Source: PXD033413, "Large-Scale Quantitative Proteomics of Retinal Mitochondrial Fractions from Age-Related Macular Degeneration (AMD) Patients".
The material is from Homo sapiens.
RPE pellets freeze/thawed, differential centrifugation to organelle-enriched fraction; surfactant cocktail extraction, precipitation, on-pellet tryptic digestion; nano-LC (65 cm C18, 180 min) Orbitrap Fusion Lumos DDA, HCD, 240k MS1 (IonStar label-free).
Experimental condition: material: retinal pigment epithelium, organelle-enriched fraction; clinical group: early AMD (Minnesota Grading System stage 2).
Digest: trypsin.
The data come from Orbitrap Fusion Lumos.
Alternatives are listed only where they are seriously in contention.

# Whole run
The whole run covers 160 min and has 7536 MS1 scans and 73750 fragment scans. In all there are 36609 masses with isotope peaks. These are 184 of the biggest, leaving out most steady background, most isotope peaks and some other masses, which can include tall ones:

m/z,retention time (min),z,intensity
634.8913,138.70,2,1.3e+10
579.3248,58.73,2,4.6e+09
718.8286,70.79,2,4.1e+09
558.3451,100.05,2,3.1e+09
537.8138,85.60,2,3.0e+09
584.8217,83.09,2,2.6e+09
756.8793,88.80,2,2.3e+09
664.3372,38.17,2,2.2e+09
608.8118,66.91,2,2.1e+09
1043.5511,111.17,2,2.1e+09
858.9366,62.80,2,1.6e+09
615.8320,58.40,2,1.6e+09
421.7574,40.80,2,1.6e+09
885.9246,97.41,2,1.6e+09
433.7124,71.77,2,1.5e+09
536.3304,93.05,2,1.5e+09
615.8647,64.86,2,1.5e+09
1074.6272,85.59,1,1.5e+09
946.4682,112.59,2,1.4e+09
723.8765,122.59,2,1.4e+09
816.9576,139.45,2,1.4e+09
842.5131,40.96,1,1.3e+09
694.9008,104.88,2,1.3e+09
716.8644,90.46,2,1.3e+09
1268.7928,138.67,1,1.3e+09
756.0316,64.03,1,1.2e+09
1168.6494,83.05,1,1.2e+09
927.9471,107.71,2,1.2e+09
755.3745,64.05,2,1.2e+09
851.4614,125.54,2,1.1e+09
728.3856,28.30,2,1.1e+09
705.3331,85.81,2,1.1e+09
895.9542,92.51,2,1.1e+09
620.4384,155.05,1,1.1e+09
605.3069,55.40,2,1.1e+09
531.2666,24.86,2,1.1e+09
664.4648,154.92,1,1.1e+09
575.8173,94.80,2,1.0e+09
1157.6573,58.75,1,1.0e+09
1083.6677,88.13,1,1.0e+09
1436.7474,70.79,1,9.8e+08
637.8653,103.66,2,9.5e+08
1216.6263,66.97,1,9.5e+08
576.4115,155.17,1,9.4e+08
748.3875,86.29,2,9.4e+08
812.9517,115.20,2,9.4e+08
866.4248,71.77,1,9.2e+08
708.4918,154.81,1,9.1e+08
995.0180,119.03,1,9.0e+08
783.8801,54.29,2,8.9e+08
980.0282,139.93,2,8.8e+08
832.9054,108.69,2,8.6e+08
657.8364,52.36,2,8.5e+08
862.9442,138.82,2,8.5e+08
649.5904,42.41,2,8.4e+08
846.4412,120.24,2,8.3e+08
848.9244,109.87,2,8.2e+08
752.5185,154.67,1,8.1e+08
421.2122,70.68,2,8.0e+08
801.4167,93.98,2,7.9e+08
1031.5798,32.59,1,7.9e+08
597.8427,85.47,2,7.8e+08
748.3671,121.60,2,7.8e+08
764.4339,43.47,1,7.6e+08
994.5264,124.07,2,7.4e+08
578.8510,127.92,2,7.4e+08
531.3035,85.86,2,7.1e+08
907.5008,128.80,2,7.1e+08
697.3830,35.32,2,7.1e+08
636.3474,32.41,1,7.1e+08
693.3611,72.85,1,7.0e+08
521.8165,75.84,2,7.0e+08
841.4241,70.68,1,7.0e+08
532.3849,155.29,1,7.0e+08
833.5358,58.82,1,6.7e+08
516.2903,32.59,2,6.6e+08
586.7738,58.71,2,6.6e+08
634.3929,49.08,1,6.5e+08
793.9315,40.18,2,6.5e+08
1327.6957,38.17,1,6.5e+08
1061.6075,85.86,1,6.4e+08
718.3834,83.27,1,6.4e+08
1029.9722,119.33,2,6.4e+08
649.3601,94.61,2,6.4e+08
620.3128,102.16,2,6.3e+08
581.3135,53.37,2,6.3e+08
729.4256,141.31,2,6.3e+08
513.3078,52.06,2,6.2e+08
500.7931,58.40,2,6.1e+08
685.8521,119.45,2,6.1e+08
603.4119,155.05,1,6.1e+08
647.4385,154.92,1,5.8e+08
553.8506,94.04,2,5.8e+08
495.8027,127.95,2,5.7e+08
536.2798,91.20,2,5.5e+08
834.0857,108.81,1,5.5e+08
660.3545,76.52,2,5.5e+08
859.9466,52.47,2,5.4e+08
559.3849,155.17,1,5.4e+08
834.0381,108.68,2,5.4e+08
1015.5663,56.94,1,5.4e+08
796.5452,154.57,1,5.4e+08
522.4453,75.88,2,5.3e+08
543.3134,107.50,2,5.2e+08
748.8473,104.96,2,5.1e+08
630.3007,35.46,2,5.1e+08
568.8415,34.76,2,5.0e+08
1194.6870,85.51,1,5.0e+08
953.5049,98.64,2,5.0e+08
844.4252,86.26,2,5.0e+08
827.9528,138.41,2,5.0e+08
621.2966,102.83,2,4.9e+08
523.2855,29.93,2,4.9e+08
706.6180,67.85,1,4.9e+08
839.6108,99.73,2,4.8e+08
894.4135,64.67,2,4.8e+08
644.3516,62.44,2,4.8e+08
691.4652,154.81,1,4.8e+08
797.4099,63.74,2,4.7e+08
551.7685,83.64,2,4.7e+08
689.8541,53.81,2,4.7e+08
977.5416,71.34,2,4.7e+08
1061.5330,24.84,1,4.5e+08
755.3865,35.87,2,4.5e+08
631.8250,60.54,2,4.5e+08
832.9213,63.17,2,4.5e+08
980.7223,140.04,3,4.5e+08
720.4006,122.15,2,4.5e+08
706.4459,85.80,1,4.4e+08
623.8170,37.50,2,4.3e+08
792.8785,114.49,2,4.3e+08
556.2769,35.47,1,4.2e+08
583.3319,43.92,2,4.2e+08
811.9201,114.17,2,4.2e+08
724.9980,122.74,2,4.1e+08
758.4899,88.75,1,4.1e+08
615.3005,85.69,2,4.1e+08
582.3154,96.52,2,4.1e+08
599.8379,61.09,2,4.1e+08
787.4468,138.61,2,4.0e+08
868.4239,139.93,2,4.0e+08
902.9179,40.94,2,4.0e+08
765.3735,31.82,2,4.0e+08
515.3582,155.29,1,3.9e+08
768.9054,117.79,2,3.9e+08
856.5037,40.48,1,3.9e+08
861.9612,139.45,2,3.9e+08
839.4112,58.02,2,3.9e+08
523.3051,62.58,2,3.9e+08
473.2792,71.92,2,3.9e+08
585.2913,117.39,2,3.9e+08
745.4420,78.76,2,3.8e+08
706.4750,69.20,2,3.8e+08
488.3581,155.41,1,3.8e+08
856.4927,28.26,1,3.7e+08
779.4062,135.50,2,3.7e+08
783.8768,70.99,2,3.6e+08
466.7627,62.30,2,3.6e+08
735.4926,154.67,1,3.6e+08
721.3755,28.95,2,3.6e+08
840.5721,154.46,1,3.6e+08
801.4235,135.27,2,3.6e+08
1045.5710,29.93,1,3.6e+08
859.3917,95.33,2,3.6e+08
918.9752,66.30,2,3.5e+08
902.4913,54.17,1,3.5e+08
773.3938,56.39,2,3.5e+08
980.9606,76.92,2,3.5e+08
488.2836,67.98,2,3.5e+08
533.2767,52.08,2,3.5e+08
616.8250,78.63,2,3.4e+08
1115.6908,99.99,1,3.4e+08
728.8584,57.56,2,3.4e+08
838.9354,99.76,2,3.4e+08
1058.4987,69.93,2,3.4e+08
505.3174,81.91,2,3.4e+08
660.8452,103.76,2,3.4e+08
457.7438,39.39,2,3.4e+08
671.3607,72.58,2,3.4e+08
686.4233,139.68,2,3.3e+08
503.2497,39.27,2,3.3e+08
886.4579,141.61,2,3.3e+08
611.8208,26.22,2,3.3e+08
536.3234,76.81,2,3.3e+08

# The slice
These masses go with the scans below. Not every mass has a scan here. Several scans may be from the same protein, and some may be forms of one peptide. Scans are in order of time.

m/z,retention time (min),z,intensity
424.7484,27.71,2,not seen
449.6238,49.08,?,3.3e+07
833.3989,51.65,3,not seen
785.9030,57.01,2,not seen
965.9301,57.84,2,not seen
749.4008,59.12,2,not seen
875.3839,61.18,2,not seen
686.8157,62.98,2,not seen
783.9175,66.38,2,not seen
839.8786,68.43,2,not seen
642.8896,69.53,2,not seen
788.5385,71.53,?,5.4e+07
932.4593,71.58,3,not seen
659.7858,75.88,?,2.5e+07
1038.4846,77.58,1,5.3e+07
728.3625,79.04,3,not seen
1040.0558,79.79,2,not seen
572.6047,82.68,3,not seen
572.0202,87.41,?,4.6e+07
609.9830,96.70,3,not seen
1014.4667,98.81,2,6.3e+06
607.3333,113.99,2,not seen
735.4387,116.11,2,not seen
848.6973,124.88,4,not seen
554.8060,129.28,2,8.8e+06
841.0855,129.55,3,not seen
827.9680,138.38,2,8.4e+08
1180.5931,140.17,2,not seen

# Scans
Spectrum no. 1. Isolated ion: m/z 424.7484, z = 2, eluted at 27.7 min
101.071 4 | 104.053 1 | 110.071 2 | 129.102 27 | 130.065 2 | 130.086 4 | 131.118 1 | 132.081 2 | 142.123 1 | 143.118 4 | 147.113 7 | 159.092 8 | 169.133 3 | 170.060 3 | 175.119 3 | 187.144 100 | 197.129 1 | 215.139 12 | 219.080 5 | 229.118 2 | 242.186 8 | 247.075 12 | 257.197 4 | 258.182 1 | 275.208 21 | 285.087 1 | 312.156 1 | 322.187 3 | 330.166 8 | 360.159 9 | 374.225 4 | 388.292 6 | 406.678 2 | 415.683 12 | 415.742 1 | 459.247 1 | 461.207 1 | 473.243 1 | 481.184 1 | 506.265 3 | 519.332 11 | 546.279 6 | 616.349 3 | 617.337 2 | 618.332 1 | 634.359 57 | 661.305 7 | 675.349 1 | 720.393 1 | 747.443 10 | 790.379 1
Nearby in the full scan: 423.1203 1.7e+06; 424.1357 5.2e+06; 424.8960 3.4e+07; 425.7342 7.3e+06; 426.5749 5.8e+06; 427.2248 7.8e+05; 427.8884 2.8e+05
ID: TLDMIKK
Posterior probability: 0.99
Lower-ranked matches: nothing close
Labelled peaks:
M immonium: 104.053
y1-H2O: 129.102
y1-NH3: 130.086
y1: 147.113
a2: 187.144
b2-H2O: 197.129
b2: 215.139
int(DM-CO): 219.080
int(LD): 229.118
int(IK): 242.186
int(DM): 247.075
y2-H2O: 257.197
y2-NH3: 258.182
y2: 275.208
b3-H2O: 312.156
b3: 330.166
int(LDM): 360.159
y6++: 374.225
y3: 388.292
precursor-H2O++: 415.742
b4: 461.207
int(LDMI): 473.243
y4: 519.332
y5-H2O: 616.349
y5-NH3: 617.337
y5: 634.359
y6: 747.443

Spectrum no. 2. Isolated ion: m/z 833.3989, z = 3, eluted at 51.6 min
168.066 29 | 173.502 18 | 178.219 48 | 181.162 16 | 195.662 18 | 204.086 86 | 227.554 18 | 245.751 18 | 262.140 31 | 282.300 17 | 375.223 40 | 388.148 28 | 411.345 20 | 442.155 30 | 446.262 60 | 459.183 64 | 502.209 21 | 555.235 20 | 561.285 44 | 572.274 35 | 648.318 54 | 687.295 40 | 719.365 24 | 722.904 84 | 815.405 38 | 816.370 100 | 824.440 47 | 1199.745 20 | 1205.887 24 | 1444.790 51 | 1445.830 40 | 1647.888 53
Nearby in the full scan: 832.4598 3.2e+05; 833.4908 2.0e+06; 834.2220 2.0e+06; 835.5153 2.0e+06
ID: no confident match

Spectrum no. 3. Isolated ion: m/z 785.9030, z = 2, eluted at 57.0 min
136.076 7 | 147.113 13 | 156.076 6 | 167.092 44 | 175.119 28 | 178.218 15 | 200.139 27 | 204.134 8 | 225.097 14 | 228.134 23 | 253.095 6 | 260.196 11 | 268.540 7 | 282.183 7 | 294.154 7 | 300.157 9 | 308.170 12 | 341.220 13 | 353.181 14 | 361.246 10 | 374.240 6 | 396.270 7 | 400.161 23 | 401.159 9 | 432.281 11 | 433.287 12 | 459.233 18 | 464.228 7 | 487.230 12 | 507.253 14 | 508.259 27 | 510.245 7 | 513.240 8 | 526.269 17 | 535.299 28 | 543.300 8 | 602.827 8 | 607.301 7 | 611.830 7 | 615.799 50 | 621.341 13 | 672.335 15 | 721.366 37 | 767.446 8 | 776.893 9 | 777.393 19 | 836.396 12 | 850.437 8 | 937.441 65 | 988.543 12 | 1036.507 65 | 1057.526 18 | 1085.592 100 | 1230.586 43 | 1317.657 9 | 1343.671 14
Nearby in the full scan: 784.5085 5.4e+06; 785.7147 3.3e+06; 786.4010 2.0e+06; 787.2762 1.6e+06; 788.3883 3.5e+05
ID: NLLH[+57.0215]VTDTGVGMTR
Posterior probability: 0.90
Lower-ranked matches: nothing close
Labelled peaks:
y1: 175.119
a2: 200.139
b2: 228.134
int(H[+57.0215]V): 294.154
int(LH[+57.0215]): 308.170
b3: 341.220
y4: 464.228
y10-NH3++: 510.245
b4: 535.299
y11++: 615.799
y12++: 672.335
y7: 721.366
precursor-H2O++: 776.893
precursor-NH3++: 777.393
y8: 836.396
b7: 850.437
y9: 937.441
y10: 1036.507
y11: 1230.586
y12: 1343.671

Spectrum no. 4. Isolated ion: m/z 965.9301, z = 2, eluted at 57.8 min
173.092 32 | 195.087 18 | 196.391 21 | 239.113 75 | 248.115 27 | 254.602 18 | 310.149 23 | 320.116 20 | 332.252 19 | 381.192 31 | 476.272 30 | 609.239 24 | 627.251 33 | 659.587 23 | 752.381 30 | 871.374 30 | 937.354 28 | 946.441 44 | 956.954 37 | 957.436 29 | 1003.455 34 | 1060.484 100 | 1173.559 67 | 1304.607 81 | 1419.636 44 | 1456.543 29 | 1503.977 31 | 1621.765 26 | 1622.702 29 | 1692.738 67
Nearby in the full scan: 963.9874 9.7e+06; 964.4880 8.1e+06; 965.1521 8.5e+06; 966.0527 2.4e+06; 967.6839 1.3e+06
ID: HTAAMDMLGGPGIESQC[+57.0215]R
Posterior probability: 0.99
Lower-ranked matches: nothing close
Labelled peaks:
int(TA): 173.092
b2: 239.113
b3: 310.149
b4: 381.192
b6-H2O: 609.239
b6: 627.251
b8: 871.374
y8: 946.441
y9: 1003.455
y10: 1060.484
y11: 1173.559
y12: 1304.607
y13: 1419.636
y16: 1692.738

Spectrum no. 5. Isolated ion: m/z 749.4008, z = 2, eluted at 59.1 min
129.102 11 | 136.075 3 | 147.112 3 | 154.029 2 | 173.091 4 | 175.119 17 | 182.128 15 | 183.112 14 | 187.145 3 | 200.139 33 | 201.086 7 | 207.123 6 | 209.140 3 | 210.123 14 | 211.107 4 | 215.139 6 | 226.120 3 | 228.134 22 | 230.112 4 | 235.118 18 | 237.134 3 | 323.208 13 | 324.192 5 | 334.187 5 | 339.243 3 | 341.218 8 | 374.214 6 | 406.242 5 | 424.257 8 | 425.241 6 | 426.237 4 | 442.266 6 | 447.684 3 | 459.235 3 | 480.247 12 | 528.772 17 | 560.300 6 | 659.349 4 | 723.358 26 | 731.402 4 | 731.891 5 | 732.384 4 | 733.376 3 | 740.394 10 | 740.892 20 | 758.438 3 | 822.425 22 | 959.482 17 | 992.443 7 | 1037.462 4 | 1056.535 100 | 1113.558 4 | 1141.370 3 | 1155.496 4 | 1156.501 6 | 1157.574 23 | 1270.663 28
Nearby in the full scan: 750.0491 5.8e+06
ID: QVLTPHVYWAQR
Posterior probability: 0.99
Lower-ranked matches: nothing close
Labelled peaks:
Y immonium: 136.075
y1: 175.119
int(LT-CO): 187.145
a2: 200.139
int(PH-CO): 207.123
int(HV-CO): 209.140
b2-H2O: 210.123
b2-NH3: 211.107
int(LT): 215.139
b2: 228.134
int(PH): 235.118
int(HV): 237.134
b3-H2O: 323.208
b3-NH3: 324.192
int(PHV): 334.187
b3: 341.218
y3: 374.214
b4-H2O: 424.257
b4-NH3: 425.241
b4: 442.266
y7++: 480.247
y8++: 528.772
b6-NH3: 659.349
y5: 723.358
precursor-H2O++: 740.394
precursor-NH3++: 740.892
y6: 822.425
y7: 959.482
y8: 1056.535
y9: 1157.574
y10: 1270.663

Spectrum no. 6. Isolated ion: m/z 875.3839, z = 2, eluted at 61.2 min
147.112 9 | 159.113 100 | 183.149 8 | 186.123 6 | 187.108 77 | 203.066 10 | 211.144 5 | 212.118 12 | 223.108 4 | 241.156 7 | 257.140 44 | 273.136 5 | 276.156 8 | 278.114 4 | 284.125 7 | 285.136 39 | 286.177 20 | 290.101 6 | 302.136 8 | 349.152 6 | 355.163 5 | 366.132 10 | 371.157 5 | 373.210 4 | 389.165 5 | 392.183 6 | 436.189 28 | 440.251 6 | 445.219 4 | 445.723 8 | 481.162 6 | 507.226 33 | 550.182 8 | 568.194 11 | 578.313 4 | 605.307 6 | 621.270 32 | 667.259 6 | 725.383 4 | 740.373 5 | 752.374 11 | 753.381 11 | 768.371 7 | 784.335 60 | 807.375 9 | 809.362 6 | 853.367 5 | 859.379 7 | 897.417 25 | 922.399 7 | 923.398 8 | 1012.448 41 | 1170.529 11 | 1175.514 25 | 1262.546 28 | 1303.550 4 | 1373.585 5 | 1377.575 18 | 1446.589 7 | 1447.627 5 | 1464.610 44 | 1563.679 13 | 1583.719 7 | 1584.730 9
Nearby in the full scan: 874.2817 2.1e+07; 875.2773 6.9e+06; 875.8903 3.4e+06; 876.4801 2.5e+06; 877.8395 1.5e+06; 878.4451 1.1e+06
ID: SVVSDSYDIYNAC[+57.0215]EK
Posterior probability: 0.99
Lower-ranked matches: nothing close
Labelled peaks:
y1: 147.112
a2: 159.113
b2: 187.108
int(SD): 203.066
y2: 276.156
int(YN): 278.114
int(VSD-H2O): 284.125
b3: 286.177
int(SDS): 290.101
int(VSD): 302.136
int(YNA): 349.152
int(DSY): 366.132
b4: 373.210
int(YDI): 392.183
y3: 436.189
int(DSYD): 481.162
y4: 507.226
y5: 621.270
y6: 784.335
b8: 853.367
y7: 897.417
y8: 1012.448
y9: 1175.514
y10: 1262.546
y11: 1377.575
y12-H2O: 1446.589
y12: 1464.610
y13: 1563.679

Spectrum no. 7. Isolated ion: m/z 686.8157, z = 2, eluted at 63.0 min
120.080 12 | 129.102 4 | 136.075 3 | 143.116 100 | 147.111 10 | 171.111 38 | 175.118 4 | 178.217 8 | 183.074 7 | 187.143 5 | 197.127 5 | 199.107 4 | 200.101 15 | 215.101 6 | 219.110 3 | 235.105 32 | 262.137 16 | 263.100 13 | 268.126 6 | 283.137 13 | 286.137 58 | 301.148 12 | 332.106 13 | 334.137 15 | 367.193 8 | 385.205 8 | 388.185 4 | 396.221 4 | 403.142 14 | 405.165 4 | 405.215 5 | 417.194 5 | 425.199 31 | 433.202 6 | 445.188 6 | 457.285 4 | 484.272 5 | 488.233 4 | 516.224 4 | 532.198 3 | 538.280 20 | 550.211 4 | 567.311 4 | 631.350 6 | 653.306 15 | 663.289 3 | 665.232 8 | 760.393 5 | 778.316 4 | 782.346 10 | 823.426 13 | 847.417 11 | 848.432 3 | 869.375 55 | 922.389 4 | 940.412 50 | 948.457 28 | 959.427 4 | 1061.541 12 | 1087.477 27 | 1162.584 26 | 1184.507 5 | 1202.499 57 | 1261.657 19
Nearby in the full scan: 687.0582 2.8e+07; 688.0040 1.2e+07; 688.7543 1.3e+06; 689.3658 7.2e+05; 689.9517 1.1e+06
ID: AVDFASEDIYDK
Posterior probability: 0.99
Lower-ranked matches: nothing close
Labelled peaks:
F immonium: 120.080
y1-H2O: 129.102
Y immonium: 136.075
a2: 143.116
y1: 147.111
b2: 171.111
int(VD): 215.101
int(FA): 219.110
int(DF-CO): 235.105
y2: 262.137
int(DF): 263.100
b3-H2O: 268.126
b3: 286.137
int(SED): 332.106
int(DFA): 334.137
int(ASED): 403.142
y3: 425.199
b4: 433.202
int(SEDI): 445.188
y4: 538.280
y5: 653.306
y6: 782.346
y7: 869.375
y8: 940.412
y9: 1087.477
y10-H2O: 1184.507
y10: 1202.499

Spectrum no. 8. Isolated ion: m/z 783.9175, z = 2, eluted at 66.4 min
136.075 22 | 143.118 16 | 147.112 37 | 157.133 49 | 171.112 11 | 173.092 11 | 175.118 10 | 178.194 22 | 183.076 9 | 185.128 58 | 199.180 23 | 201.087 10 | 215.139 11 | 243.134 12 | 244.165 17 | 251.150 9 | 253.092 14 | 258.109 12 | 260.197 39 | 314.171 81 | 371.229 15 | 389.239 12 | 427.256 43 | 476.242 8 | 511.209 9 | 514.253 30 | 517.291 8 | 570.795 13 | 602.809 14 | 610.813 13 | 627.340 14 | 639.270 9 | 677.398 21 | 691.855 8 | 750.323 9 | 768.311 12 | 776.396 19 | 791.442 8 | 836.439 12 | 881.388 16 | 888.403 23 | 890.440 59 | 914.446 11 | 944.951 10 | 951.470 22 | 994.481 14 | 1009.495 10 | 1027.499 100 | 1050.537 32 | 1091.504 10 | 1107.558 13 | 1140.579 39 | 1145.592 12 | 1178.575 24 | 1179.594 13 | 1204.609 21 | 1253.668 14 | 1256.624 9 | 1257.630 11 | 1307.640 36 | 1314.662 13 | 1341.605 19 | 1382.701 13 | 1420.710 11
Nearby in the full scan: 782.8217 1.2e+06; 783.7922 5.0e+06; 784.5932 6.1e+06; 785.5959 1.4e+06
ID: ALELLHNC[+57.0215]VQELK
Posterior probability: 0.99
Lower-ranked matches: nothing close
Labelled peaks:
y1: 147.112
a2: 157.133
b2: 185.128
int(LE-CO): 215.139
int(LE): 243.134
int(LH): 251.150
int(QE): 258.109
y2: 260.197
b3: 314.171
y3-H2O: 371.229
y3: 389.239
b4: 427.256
b8++: 476.242
int(HNC[+57.0215]V): 511.209
y8++: 514.253
y4: 517.291
y9++: 570.795
y10++: 627.340
b6: 677.398
y11++: 691.855
y6: 776.396
b7: 791.442
y7: 890.440
b8: 951.470
y8-H2O: 1009.495
y8: 1027.499
b9: 1050.537
y9: 1140.579
y10: 1253.668
b11: 1307.640
y11: 1382.701
b12: 1420.710

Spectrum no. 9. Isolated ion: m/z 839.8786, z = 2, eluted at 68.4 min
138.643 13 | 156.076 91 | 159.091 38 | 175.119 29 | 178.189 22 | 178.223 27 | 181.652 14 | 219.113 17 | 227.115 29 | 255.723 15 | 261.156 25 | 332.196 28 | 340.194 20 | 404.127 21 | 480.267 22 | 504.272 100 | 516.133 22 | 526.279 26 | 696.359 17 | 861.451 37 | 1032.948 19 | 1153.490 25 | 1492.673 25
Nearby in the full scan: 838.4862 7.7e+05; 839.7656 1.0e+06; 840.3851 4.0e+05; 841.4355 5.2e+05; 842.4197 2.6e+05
ID: NC[+57.0215]EEKDYTIWLAH
Posterior probability: 0.90
Lower-ranked matches: nothing close
Labelled peaks:
y1: 156.076
W immonium: 159.091
y2: 227.115
y3: 340.194
b3: 404.127
b4-NH3: 516.133
y4: 526.279
b9: 1153.490

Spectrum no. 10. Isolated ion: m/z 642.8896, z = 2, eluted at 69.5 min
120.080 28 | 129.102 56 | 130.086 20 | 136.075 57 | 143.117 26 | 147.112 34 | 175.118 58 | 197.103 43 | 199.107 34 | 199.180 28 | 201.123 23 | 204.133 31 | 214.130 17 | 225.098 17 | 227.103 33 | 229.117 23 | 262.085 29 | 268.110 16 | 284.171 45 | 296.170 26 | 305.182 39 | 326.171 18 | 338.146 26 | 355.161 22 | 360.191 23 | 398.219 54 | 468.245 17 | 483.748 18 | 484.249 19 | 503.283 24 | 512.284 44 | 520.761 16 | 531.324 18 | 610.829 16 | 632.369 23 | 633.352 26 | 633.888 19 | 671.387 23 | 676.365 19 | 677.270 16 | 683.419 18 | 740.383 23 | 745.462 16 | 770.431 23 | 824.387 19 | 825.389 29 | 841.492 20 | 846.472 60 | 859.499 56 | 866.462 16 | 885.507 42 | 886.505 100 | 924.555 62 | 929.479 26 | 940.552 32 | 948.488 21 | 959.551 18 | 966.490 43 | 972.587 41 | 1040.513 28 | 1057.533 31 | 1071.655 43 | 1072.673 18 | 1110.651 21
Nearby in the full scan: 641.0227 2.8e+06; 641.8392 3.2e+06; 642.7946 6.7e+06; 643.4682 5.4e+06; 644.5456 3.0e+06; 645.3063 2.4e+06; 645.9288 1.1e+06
ID: GRVINITSVLGR
Posterior probability: 0.99
Lower-ranked matches: nothing close
Labelled peaks:
y1: 175.118
b2-NH3: 197.103
b2: 214.130
b3-NH3: 296.170
y5: 531.324
y6: 632.369
precursor-H2O++: 633.888
y7: 745.462
b8: 841.492
y8: 859.499
b9: 940.552
y9: 972.587
y10: 1071.655
b11: 1110.651

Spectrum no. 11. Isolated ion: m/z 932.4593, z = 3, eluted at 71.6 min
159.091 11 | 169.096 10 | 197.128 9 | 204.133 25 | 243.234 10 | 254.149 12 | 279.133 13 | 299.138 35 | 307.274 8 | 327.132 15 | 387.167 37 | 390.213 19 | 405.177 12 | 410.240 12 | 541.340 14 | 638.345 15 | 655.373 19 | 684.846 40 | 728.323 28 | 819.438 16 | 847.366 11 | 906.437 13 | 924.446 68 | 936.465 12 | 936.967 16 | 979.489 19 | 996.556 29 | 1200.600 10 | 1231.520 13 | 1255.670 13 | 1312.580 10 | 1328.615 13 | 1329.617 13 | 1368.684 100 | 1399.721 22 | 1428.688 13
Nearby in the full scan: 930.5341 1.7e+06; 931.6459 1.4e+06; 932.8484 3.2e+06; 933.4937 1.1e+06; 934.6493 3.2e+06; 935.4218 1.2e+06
ID: YYGTKDPVPGYSVPAAEHSTITAWGK
Posterior probability: 0.90
Lower-ranked matches: nothing close
Labelled peaks:
W immonium: 159.091
int(PA): 169.096
int(PV): 197.128
y2: 204.133
int(VPG): 254.149
a2: 299.138
b2: 327.132
y3: 390.213
int(PGYS): 405.177
y13++: 684.846
b6: 728.323
b8-H2O: 906.437
b8: 924.446
y18++: 936.465
y18++ 13C: 936.967
y11: 1200.600
b12: 1328.615
b12 13C: 1329.617
y13: 1368.684

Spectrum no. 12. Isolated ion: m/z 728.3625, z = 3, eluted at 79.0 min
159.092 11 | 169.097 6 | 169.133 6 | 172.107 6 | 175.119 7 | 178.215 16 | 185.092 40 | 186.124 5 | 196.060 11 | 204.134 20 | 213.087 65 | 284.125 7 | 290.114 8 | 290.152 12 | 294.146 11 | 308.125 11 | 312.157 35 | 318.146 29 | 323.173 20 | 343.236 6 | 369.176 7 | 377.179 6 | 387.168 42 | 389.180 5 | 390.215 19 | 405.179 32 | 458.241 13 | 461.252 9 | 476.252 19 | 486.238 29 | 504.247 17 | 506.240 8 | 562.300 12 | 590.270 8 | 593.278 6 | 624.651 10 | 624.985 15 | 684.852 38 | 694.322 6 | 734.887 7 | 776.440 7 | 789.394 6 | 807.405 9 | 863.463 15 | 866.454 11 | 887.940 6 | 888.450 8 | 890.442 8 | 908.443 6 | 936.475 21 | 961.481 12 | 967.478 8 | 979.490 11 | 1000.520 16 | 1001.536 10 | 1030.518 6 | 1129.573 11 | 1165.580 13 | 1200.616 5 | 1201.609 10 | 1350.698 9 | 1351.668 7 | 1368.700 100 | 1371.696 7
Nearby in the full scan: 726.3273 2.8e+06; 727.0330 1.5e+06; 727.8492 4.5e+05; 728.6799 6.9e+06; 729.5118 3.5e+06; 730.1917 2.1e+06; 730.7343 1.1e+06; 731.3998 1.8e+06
Against scan 11, the neutral mass is about 612.29 Da lighter. Shared peaks include that scan's y2, y3, y11, y13, y13++ and y18++. Moved by the same mass: scan 11's b8 to 312.157 (b3 here).
ID: DPVPGYSVPAAEHSTITAWGK
Posterior probability: 0.99
Lower-ranked matches: nothing close
Labelled peaks:
W immonium: 159.092
int(PA): 169.097
a2: 185.092
y2-H2O: 186.124
y2: 204.134
b2: 213.087
int(GYS-H2O): 290.114
b3-H2O: 294.146
int(GYS): 308.125
b3: 312.157
int(PGY): 318.146
int(PAAE): 369.176
y3: 390.215
int(PGYS): 405.179
y4: 461.252
int(PGYSV): 504.247
int(PAAEH): 506.240
y5: 562.300
y18+++: 624.651
y18+++ 13C: 624.985
y13++: 684.852
y7: 776.440
y8: 863.463
y17++: 887.940
b18-H2O++: 888.450
y18++: 936.475
y9: 1000.520
y10: 1129.573
y11: 1200.616
y13-H2O: 1350.698
y13-NH3: 1351.668
y13: 1368.700

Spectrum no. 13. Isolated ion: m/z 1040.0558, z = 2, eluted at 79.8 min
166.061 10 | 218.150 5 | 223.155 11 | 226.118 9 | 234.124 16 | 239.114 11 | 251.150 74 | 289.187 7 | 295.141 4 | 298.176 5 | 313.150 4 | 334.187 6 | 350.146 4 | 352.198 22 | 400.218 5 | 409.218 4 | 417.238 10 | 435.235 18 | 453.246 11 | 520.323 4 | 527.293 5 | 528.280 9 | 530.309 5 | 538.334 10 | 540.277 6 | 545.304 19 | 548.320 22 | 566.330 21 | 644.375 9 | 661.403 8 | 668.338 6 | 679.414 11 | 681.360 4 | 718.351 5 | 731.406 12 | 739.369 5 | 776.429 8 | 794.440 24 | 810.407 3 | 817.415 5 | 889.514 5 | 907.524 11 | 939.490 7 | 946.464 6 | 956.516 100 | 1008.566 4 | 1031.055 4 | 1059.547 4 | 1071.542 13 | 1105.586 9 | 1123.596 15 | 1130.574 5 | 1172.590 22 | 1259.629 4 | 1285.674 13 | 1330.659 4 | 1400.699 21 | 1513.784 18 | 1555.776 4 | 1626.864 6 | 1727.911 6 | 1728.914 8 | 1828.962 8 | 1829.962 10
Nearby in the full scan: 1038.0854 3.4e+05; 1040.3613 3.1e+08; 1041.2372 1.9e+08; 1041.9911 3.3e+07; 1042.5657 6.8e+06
ID: LHTTLLDITDPQSVQQAAK
Posterior probability: 0.99
Lower-ranked matches: nothing close
Labelled peaks:
y2: 218.150
a2: 223.155
int(PQ): 226.118
int(HT): 239.114
b2: 251.150
y3: 289.187
int(PQS-H2O): 295.141
int(PQS): 313.150
b3-H2O: 334.187
b3: 352.198
y4-NH3: 400.218
b4-H2O: 435.235
b4: 453.246
y5-NH3: 528.280
a5: 538.334
int(PQSVQ): 540.277
y5: 545.304
b5-H2O: 548.320
b5: 566.330
y6: 644.375
b6-H2O: 661.403
int(PQSVQQ): 668.338
b6: 679.414
y7: 731.406
b7-H2O: 776.429
b7: 794.440
b8-H2O: 889.514
b8: 907.524
y9-NH3: 939.490
y9: 956.516
b9: 1008.566
precursor-H2O++: 1031.055
y10: 1071.542
b10-H2O: 1105.586
b10: 1123.596
y11: 1172.590
y12: 1285.674
y13: 1400.699
y14: 1513.784
y15: 1626.864
y16: 1727.911
y16 13C: 1728.914
y17: 1828.962
y17 13C: 1829.962

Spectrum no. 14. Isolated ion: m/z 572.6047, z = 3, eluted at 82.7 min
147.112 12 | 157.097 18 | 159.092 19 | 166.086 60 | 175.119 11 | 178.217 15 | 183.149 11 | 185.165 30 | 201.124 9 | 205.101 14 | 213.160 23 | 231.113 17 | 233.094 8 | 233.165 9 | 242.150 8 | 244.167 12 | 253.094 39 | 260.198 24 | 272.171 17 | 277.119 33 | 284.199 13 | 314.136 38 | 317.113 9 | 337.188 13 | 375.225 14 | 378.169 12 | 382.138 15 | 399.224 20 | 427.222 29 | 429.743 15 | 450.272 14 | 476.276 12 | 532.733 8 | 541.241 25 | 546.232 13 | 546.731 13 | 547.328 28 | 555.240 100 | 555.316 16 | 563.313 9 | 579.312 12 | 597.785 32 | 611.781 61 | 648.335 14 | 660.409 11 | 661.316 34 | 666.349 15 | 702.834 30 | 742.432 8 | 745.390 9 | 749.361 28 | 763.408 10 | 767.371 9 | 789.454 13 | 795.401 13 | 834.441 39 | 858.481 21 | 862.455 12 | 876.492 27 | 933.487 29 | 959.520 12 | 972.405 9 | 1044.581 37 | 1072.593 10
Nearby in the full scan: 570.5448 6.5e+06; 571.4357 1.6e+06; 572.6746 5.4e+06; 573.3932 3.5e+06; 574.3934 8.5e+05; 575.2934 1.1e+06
ID: DHEKDAFEHIVTQF
Posterior probability: 0.99
Lower-ranked matches: nothing close
Labelled peaks:
y1: 166.086
b2: 253.094
y2-NH3: 277.119
y3-NH3: 378.169
b3: 382.138
b9-H2O++: 546.232
b9-NH3++: 546.731
b9++: 555.240
b10++: 611.781
b11++: 661.316
b12-H2O++: 702.834
b8: 972.405

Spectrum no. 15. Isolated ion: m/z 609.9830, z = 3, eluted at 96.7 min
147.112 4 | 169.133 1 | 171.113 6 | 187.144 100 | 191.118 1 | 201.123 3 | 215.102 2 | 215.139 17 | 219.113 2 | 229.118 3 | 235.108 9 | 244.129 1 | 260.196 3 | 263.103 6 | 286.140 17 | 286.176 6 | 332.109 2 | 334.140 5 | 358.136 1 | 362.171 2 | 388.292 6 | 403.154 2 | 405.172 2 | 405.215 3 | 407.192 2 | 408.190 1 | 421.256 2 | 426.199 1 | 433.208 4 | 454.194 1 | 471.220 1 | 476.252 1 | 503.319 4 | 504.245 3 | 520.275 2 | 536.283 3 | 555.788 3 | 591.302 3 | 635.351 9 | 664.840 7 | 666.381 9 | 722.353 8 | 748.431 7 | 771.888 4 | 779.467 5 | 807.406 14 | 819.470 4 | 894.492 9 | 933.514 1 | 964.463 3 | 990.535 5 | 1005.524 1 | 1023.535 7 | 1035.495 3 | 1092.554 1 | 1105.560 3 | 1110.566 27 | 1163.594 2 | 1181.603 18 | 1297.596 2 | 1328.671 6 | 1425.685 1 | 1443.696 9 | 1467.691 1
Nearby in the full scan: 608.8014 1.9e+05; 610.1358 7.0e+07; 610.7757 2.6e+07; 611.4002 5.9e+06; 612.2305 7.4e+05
ID: TIAVDFASEDIYDKIK
Posterior probability: 0.99
Lower-ranked matches: nothing close
Labelled peaks:
y1: 147.112
int(AV): 171.113
a2: 187.144
int(FA-CO): 191.118
int(DI-CO): 201.123
int(VD): 215.102
b2: 215.139
int(FA): 219.113
int(DI): 229.118
int(DF-CO): 235.108
int(DK): 244.129
y2: 260.196
int(DF): 263.103
int(AVD): 286.140
b3: 286.176
int(SED): 332.109
int(DFA): 334.140
int(VDF): 362.171
y3: 388.292
int(YDK): 407.192
int(AVDF): 433.208
y4: 503.319
int(IYDK): 520.275
y9++: 555.788
y10++: 591.302
y11++: 664.840
y5: 666.381
y12++: 722.353
y13++: 771.888
y6: 779.467
y14++: 807.406
y7: 894.492
y8-H2O: 1005.524
y8: 1023.535
y9-H2O: 1092.554
y9: 1110.566
y10-H2O: 1163.594
y10: 1181.603
y11: 1328.671
y12-H2O: 1425.685
y12: 1443.696

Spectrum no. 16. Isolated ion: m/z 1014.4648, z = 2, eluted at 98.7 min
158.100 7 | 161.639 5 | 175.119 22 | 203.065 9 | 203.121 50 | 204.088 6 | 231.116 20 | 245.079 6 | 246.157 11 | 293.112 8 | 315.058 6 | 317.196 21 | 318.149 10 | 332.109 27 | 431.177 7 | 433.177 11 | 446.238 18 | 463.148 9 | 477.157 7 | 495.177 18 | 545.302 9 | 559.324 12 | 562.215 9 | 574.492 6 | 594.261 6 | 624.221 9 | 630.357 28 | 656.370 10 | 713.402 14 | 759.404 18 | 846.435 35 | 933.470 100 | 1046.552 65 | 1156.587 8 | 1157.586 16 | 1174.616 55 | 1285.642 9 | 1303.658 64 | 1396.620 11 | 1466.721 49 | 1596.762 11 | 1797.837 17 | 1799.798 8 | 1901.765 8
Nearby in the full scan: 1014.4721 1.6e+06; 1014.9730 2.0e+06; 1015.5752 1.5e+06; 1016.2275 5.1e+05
ID: MVSDEYEQLSSEALEAAR
Posterior probability: 0.99
Lower-ranked matches: nothing close
Labelled peaks:
y1: 175.119
int(SD): 203.065
a2: 203.121
b2: 231.116
int(DE): 245.079
y2: 246.157
int(EY): 293.112
y3: 317.196
b3: 318.149
int(SDE): 332.109
int(VSDE): 431.177
b4: 433.177
y4: 446.238
int(SDEY): 495.177
y5: 559.324
b5: 562.215
y6: 630.357
y7: 759.404
y8: 846.435
y9: 933.470
y10: 1046.552
y11-H2O: 1156.587
y11-NH3: 1157.586
y11: 1174.616
y12-H2O: 1285.642
y12: 1303.658
y13: 1466.721
y16: 1797.837

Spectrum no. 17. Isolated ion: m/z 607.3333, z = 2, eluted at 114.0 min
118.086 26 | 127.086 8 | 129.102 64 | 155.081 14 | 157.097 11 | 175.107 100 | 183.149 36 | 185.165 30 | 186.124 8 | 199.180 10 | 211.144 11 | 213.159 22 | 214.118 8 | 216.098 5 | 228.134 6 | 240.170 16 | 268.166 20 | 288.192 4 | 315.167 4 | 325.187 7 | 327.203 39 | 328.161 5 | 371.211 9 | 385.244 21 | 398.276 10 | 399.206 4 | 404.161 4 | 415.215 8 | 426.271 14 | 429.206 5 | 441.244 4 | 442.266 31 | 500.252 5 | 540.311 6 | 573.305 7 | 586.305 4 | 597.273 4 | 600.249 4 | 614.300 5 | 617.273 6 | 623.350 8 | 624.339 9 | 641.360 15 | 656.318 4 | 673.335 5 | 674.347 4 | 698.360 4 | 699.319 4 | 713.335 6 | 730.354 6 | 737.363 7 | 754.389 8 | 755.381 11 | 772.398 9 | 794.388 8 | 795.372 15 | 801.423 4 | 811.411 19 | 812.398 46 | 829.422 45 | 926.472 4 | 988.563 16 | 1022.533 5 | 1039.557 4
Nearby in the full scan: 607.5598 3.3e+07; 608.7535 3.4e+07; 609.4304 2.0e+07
ID: VLNVNTMGPIGV
Posterior probability: 0.99
Lower-ranked matches: nothing close
Labelled peaks:
y1: 118.086
int(GP-CO): 127.086
int(GP): 155.081
y2-H2O: 157.097
y2: 175.107
int(PI-CO): 183.149
a2: 185.165
int(NV-CO): 186.124
int(PI): 211.144
b2: 213.159
int(NV): 214.118
int(NT): 216.098
int(LN): 228.134
int(GPI): 268.166
y3: 288.192
int(VNT): 315.167
int(GPIG): 325.187
b3: 327.203
int(NVN): 328.161
y4: 385.244
a4: 398.276
int(MGPI): 399.206
int(NTMG): 404.161
b4: 426.271
int(NVNT): 429.206
int(LNVN): 441.244
y5: 442.266
b5: 540.311
y6: 573.305
b6-H2O: 623.350
b6-NH3: 624.339
b6: 641.360
y7: 674.347
b7-H2O: 754.389
b7-NH3: 755.381
b7: 772.398
a8: 801.423
b8-H2O: 811.411
b8-NH3: 812.398
b8: 829.422
b9: 926.472
b10-NH3: 1022.533
b10: 1039.557

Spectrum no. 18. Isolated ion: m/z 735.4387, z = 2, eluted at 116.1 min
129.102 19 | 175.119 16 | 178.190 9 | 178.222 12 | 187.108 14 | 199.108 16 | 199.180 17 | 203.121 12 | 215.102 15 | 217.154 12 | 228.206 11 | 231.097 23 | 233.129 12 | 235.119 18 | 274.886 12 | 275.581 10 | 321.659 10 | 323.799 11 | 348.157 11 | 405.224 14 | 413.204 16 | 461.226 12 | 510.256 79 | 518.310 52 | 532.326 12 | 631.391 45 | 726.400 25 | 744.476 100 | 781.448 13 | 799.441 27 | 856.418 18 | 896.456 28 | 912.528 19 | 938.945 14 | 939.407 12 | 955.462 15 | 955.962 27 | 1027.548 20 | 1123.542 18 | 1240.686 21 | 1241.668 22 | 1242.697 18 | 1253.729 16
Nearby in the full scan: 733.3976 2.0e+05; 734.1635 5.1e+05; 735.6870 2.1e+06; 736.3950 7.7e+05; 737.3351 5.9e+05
ID: LIPHAVLPPTVDVV
Posterior probability: 0.80
Lower-ranked matches: nothing close
Labelled peaks:
a2: 199.180
y2: 217.154
int(PHAV): 405.224
int(PTVD): 413.204
int(PPTVD): 510.256
int(PHAVL): 518.310
b5: 532.326
b6: 631.391
y7: 726.400
b7: 744.476
b12: 1253.729

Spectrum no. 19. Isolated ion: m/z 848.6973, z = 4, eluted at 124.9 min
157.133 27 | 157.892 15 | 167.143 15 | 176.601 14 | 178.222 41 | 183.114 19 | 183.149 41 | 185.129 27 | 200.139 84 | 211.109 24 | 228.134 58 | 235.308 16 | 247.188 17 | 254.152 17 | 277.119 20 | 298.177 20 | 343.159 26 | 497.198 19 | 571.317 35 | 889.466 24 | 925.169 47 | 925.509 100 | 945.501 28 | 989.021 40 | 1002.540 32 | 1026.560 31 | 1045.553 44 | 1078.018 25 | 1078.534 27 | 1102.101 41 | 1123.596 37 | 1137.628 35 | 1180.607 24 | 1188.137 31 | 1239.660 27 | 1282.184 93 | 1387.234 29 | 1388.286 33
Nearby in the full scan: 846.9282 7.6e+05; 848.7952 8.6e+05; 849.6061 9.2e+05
ID: NLDFEPLSTTALILEDRPANLPAKPAEEAQK
Posterior probability: 0.90
Lower-ranked matches: nothing close
Labelled peaks:
int(AL-CO): 157.133
int(AL): 185.129
a2: 200.139
b2-NH3: 211.109
b2: 228.134
int(FE): 277.119
b3: 343.159
y26+++: 925.169
y26+++ 13C: 925.509
y18++: 989.021
y19++: 1045.553
y20++: 1102.101
y21++: 1137.628
y22++: 1188.137
y24++: 1282.184
y26++: 1387.234

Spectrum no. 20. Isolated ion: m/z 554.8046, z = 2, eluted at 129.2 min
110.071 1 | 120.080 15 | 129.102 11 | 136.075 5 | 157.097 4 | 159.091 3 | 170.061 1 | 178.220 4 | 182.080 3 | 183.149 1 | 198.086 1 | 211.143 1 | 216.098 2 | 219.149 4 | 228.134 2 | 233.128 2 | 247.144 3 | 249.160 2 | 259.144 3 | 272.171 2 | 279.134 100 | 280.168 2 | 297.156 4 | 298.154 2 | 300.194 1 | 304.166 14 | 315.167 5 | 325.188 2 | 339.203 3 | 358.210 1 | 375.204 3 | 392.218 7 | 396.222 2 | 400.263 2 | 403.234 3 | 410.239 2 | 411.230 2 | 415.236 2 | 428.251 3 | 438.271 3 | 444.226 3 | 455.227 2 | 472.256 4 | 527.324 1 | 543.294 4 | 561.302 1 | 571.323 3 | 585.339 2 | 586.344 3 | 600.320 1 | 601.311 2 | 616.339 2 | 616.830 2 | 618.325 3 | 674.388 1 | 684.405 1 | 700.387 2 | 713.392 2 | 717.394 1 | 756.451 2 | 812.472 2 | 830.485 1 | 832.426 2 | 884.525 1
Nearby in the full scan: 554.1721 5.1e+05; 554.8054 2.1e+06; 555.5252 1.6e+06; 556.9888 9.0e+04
ID: GVFVQSVLPY
Posterior probability: 0.99
Lower-ranked matches: nothing close
Labelled peaks:
F immonium: 120.080
a2: 129.102
Y immonium: 136.075
b2: 157.097
y1: 182.080
int(LP-CO): 183.149
int(QS-H2O): 198.086
int(LP): 211.143
int(QS): 216.098
int(VF-CO): 219.149
int(VQ): 228.134
int(VF): 247.144
y2: 279.134
int(VQS-H2O): 297.156
int(SVL): 300.194
b3: 304.166
int(VQS): 315.167
int(FVQ): 375.204
y3: 392.218
b4: 403.234
int(QSVL): 428.251
b6-H2O: 600.320
b6: 618.325
b7: 717.394
b8-H2O: 812.472
b8: 830.485

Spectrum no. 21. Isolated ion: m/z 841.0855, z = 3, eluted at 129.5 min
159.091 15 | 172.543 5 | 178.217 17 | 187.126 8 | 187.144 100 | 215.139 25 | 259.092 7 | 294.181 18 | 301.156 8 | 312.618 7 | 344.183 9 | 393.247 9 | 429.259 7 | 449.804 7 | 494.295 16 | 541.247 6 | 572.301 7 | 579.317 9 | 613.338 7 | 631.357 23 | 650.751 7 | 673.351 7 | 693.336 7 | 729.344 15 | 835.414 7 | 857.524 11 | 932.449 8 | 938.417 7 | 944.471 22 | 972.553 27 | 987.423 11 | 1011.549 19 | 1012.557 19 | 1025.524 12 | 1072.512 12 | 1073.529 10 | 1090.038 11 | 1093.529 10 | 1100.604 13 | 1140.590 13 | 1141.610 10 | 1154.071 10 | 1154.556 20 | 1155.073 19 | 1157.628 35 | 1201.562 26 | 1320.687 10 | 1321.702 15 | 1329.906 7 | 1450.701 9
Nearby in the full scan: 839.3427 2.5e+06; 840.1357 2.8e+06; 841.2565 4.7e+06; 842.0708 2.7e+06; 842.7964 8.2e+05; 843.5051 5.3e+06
ID: TLEEGKGDLEEYGQDLLHTVFK
Posterior probability: 0.99
Lower-ranked matches: nothing close
Labelled peaks:
a2: 187.144
b2: 215.139
int(EE): 259.092
y2: 294.181
b3: 344.183
y3: 393.247
y7++: 429.259
y4: 494.295
y10++: 579.317
y5-H2O: 613.338
y5: 631.357
precursor-NH3+++: 835.414
y7: 857.524
y16++: 932.449
y8: 972.553
b10: 1072.512
y9: 1100.604
y10-NH3: 1140.590
y20++: 1154.071
y10: 1157.628
b11: 1201.562
y11: 1320.687
y11 13C: 1321.702

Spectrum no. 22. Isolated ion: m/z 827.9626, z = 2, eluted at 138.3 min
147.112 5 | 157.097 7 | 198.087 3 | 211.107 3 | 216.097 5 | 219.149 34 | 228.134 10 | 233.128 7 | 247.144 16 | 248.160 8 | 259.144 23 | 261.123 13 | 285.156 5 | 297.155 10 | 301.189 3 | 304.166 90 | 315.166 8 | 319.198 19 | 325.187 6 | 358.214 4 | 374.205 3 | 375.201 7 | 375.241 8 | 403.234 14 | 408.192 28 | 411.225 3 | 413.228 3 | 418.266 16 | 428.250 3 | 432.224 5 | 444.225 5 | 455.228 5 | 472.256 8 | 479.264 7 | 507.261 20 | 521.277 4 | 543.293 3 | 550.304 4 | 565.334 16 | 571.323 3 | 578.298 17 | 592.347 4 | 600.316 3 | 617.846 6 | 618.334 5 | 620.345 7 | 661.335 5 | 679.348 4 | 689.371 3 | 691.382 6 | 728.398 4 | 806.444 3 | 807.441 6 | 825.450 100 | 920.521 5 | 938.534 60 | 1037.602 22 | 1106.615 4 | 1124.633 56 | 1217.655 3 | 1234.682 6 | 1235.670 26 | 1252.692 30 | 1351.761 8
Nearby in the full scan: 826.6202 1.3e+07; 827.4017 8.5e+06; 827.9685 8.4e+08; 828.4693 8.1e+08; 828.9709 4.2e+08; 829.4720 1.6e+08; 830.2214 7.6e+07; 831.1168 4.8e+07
Relative to scan 20, this peptide measures about 546.32 Da heavier. Shared peaks include that scan's b2, b3 and b4. Shifted by that mass: that scan's y1 to 728.398 (y6 here), y2 to 825.450 (y7 here), y3 to 938.534 (y8 here).
ID: GVFVQSVLPYFVATK
Posterior probability: 0.99
Lower-ranked matches: nothing close
Labelled peaks:
y1: 147.112
b2: 157.097
int(QS-H2O): 198.087
int(QS): 216.097
int(VF-CO): 219.149
int(VQ): 228.134
int(PY-CO): 233.128
int(VF): 247.144
y2: 248.160
int(PY): 261.123
int(VQS-H2O): 297.155
y3-H2O: 301.189
b3: 304.166
int(VQS): 315.166
y3: 319.198
int(LPY): 374.205
int(FVQ): 375.201
a4: 375.241
b4: 403.234
int(PYF): 408.192
y7++: 413.228
y4: 418.266
int(QSVL): 428.250
int(PYFV): 507.261
int(LPYF): 521.277
y5: 565.334
int(PYFVA): 578.298
b6-H2O: 600.316
y11-H2O++: 617.846
int(PYFVAT): 679.348
y6: 728.398
y7-H2O: 807.441
y7: 825.450
y8-H2O: 920.521
y8: 938.534
y9: 1037.602
y10-H2O: 1106.615
y10: 1124.633
y11-H2O: 1234.682
y11-NH3: 1235.670
y11: 1252.692
y12: 1351.761

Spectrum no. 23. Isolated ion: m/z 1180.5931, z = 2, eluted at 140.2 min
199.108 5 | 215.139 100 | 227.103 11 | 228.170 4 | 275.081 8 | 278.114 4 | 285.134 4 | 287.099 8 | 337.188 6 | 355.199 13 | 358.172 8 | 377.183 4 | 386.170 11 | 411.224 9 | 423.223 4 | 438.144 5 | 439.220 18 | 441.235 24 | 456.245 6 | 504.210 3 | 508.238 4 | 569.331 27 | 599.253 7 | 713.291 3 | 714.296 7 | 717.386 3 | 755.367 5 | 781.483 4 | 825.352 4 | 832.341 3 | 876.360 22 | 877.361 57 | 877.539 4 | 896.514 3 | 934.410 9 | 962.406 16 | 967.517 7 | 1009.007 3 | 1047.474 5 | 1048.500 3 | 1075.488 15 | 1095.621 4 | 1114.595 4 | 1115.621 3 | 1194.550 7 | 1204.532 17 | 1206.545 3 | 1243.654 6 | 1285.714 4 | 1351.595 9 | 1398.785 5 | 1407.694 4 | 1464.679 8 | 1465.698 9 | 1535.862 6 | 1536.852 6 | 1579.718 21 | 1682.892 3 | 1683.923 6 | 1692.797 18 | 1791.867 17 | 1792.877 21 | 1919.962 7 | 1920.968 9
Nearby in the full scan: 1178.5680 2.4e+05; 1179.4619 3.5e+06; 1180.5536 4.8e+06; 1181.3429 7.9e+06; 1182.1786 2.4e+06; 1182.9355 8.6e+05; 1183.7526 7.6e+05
ID: GDNVYEFHLEFLDLVKPEPV
Posterior probability: 0.99
Lower-ranked matches: nothing close
Labelled peaks:
int(PE-CO): 199.108
y2: 215.139
int(PE): 227.103
int(VK): 228.170
int(FH): 285.134
b3: 287.099
int(KPE-H2O): 337.188
int(KPE): 355.199
a4: 358.172
int(NVY): 377.183
b4: 386.170
y4-H2O: 423.223
y4: 441.235
y5: 569.331
y7: 781.483
b7: 825.352
y8: 896.514
a8: 934.410
b8: 962.406
b17++: 1009.007
b9: 1075.488
b10: 1204.532
y11: 1285.714
b11: 1351.595
y12: 1398.785
b12: 1464.679
y13: 1535.862
b13: 1579.718
b14: 1692.797
b15: 1791.867
b15 13C: 1792.877
b16: 1919.962
b16 13C: 1920.968

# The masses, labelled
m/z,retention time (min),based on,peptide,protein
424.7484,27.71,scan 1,TLDMIKK,HSP90B1 (or a close relative)
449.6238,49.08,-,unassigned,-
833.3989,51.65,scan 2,unassigned,-
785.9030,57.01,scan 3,NLLH[+57.0215]VTDTGVGMTR,HSP90B1
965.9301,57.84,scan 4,HTAAMDMLGGPGIESQC[+57.0215]R,HSDL2
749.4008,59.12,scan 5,QVLTPHVYWAQR,HACD3
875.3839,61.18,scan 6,SVVSDSYDIYNAC[+57.0215]EK,NAMPT
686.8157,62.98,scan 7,AVDFASEDIYDK,HSD17B12
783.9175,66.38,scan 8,ALELLHNC[+57.0215]VQELK,TRAPPC10
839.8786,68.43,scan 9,NC[+57.0215]EEKDYTIWLAH,SORT1
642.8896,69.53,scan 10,GRVINITSVLGR,RDH5
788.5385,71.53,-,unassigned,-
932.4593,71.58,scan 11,YYGTKDPVPGYSVPAAEHSTITAWGK,NAMPT
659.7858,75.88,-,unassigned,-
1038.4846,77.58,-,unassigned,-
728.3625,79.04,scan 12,DPVPGYSVPAAEHSTITAWGK,NAMPT
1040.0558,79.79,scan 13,LHTTLLDITDPQSVQQAAK,RDH5
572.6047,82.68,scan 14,DHEKDAFEHIVTQF,NAMPT
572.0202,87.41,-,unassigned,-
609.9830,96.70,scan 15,TIAVDFASEDIYDKIK,HSD17B12
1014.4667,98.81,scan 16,MVSDEYEQLSSEALEAAR,RPL10 (or a close relative)
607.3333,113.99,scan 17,VLNVNTMGPIGV,RDH5
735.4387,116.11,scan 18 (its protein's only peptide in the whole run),LIPHAVLPPTVDVV (uncertain),"NHSL3, if the peptide is right (rests on one peptide)"
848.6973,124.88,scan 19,NLDFEPLSTTALILEDRPANLPAKPAEEAQK,TBC1D14
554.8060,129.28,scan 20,GVFVQSVLPY,HSD17B12
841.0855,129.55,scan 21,TLEEGKGDLEEYGQDLLHTVFK,NAMPT
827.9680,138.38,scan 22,GVFVQSVLPYFVATK,HSD17B12
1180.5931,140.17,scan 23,GDNVYEFHLEFLDLVKPEPV,HACD3

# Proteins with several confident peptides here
- Scans 1 and 3: 2 peptides of Endoplasmin (HSP90B1, P14625). These scans cover residues 143-156 and 468-474 of its 803 residues. 1 of the peptides could also come from a close relative.
- Scans 5 and 23: 2 peptides of Very-long-chain (3R)-3-hydroxyacyl-CoA dehydratase 3 (HACD3, Q9P035). These scans cover residues 4-15 and 51-70 of its 362 residues.
- Scans 6, 11, 12, 14 and 21: 5 peptides of Nicotinamide phosphoribosyltransferase (NAMPT, P43490). These scans cover residues 230-269, 275-289 and 442-463 of its 491 residues.
- Scans 7, 15, 20 and 22: 4 peptides of Very-long-chain 3-oxoacyl-CoA reductase (HSD17B12, Q53GQ0). These scans cover residues 104-119 and 224-238 of its 312 residues.
- Scans 10, 13 and 17: 3 peptides of Retinol dehydrogenase 5 (RDH5, Q92781). These scans cover residues 76-94, 132-143 and 156-167 of its 318 residues.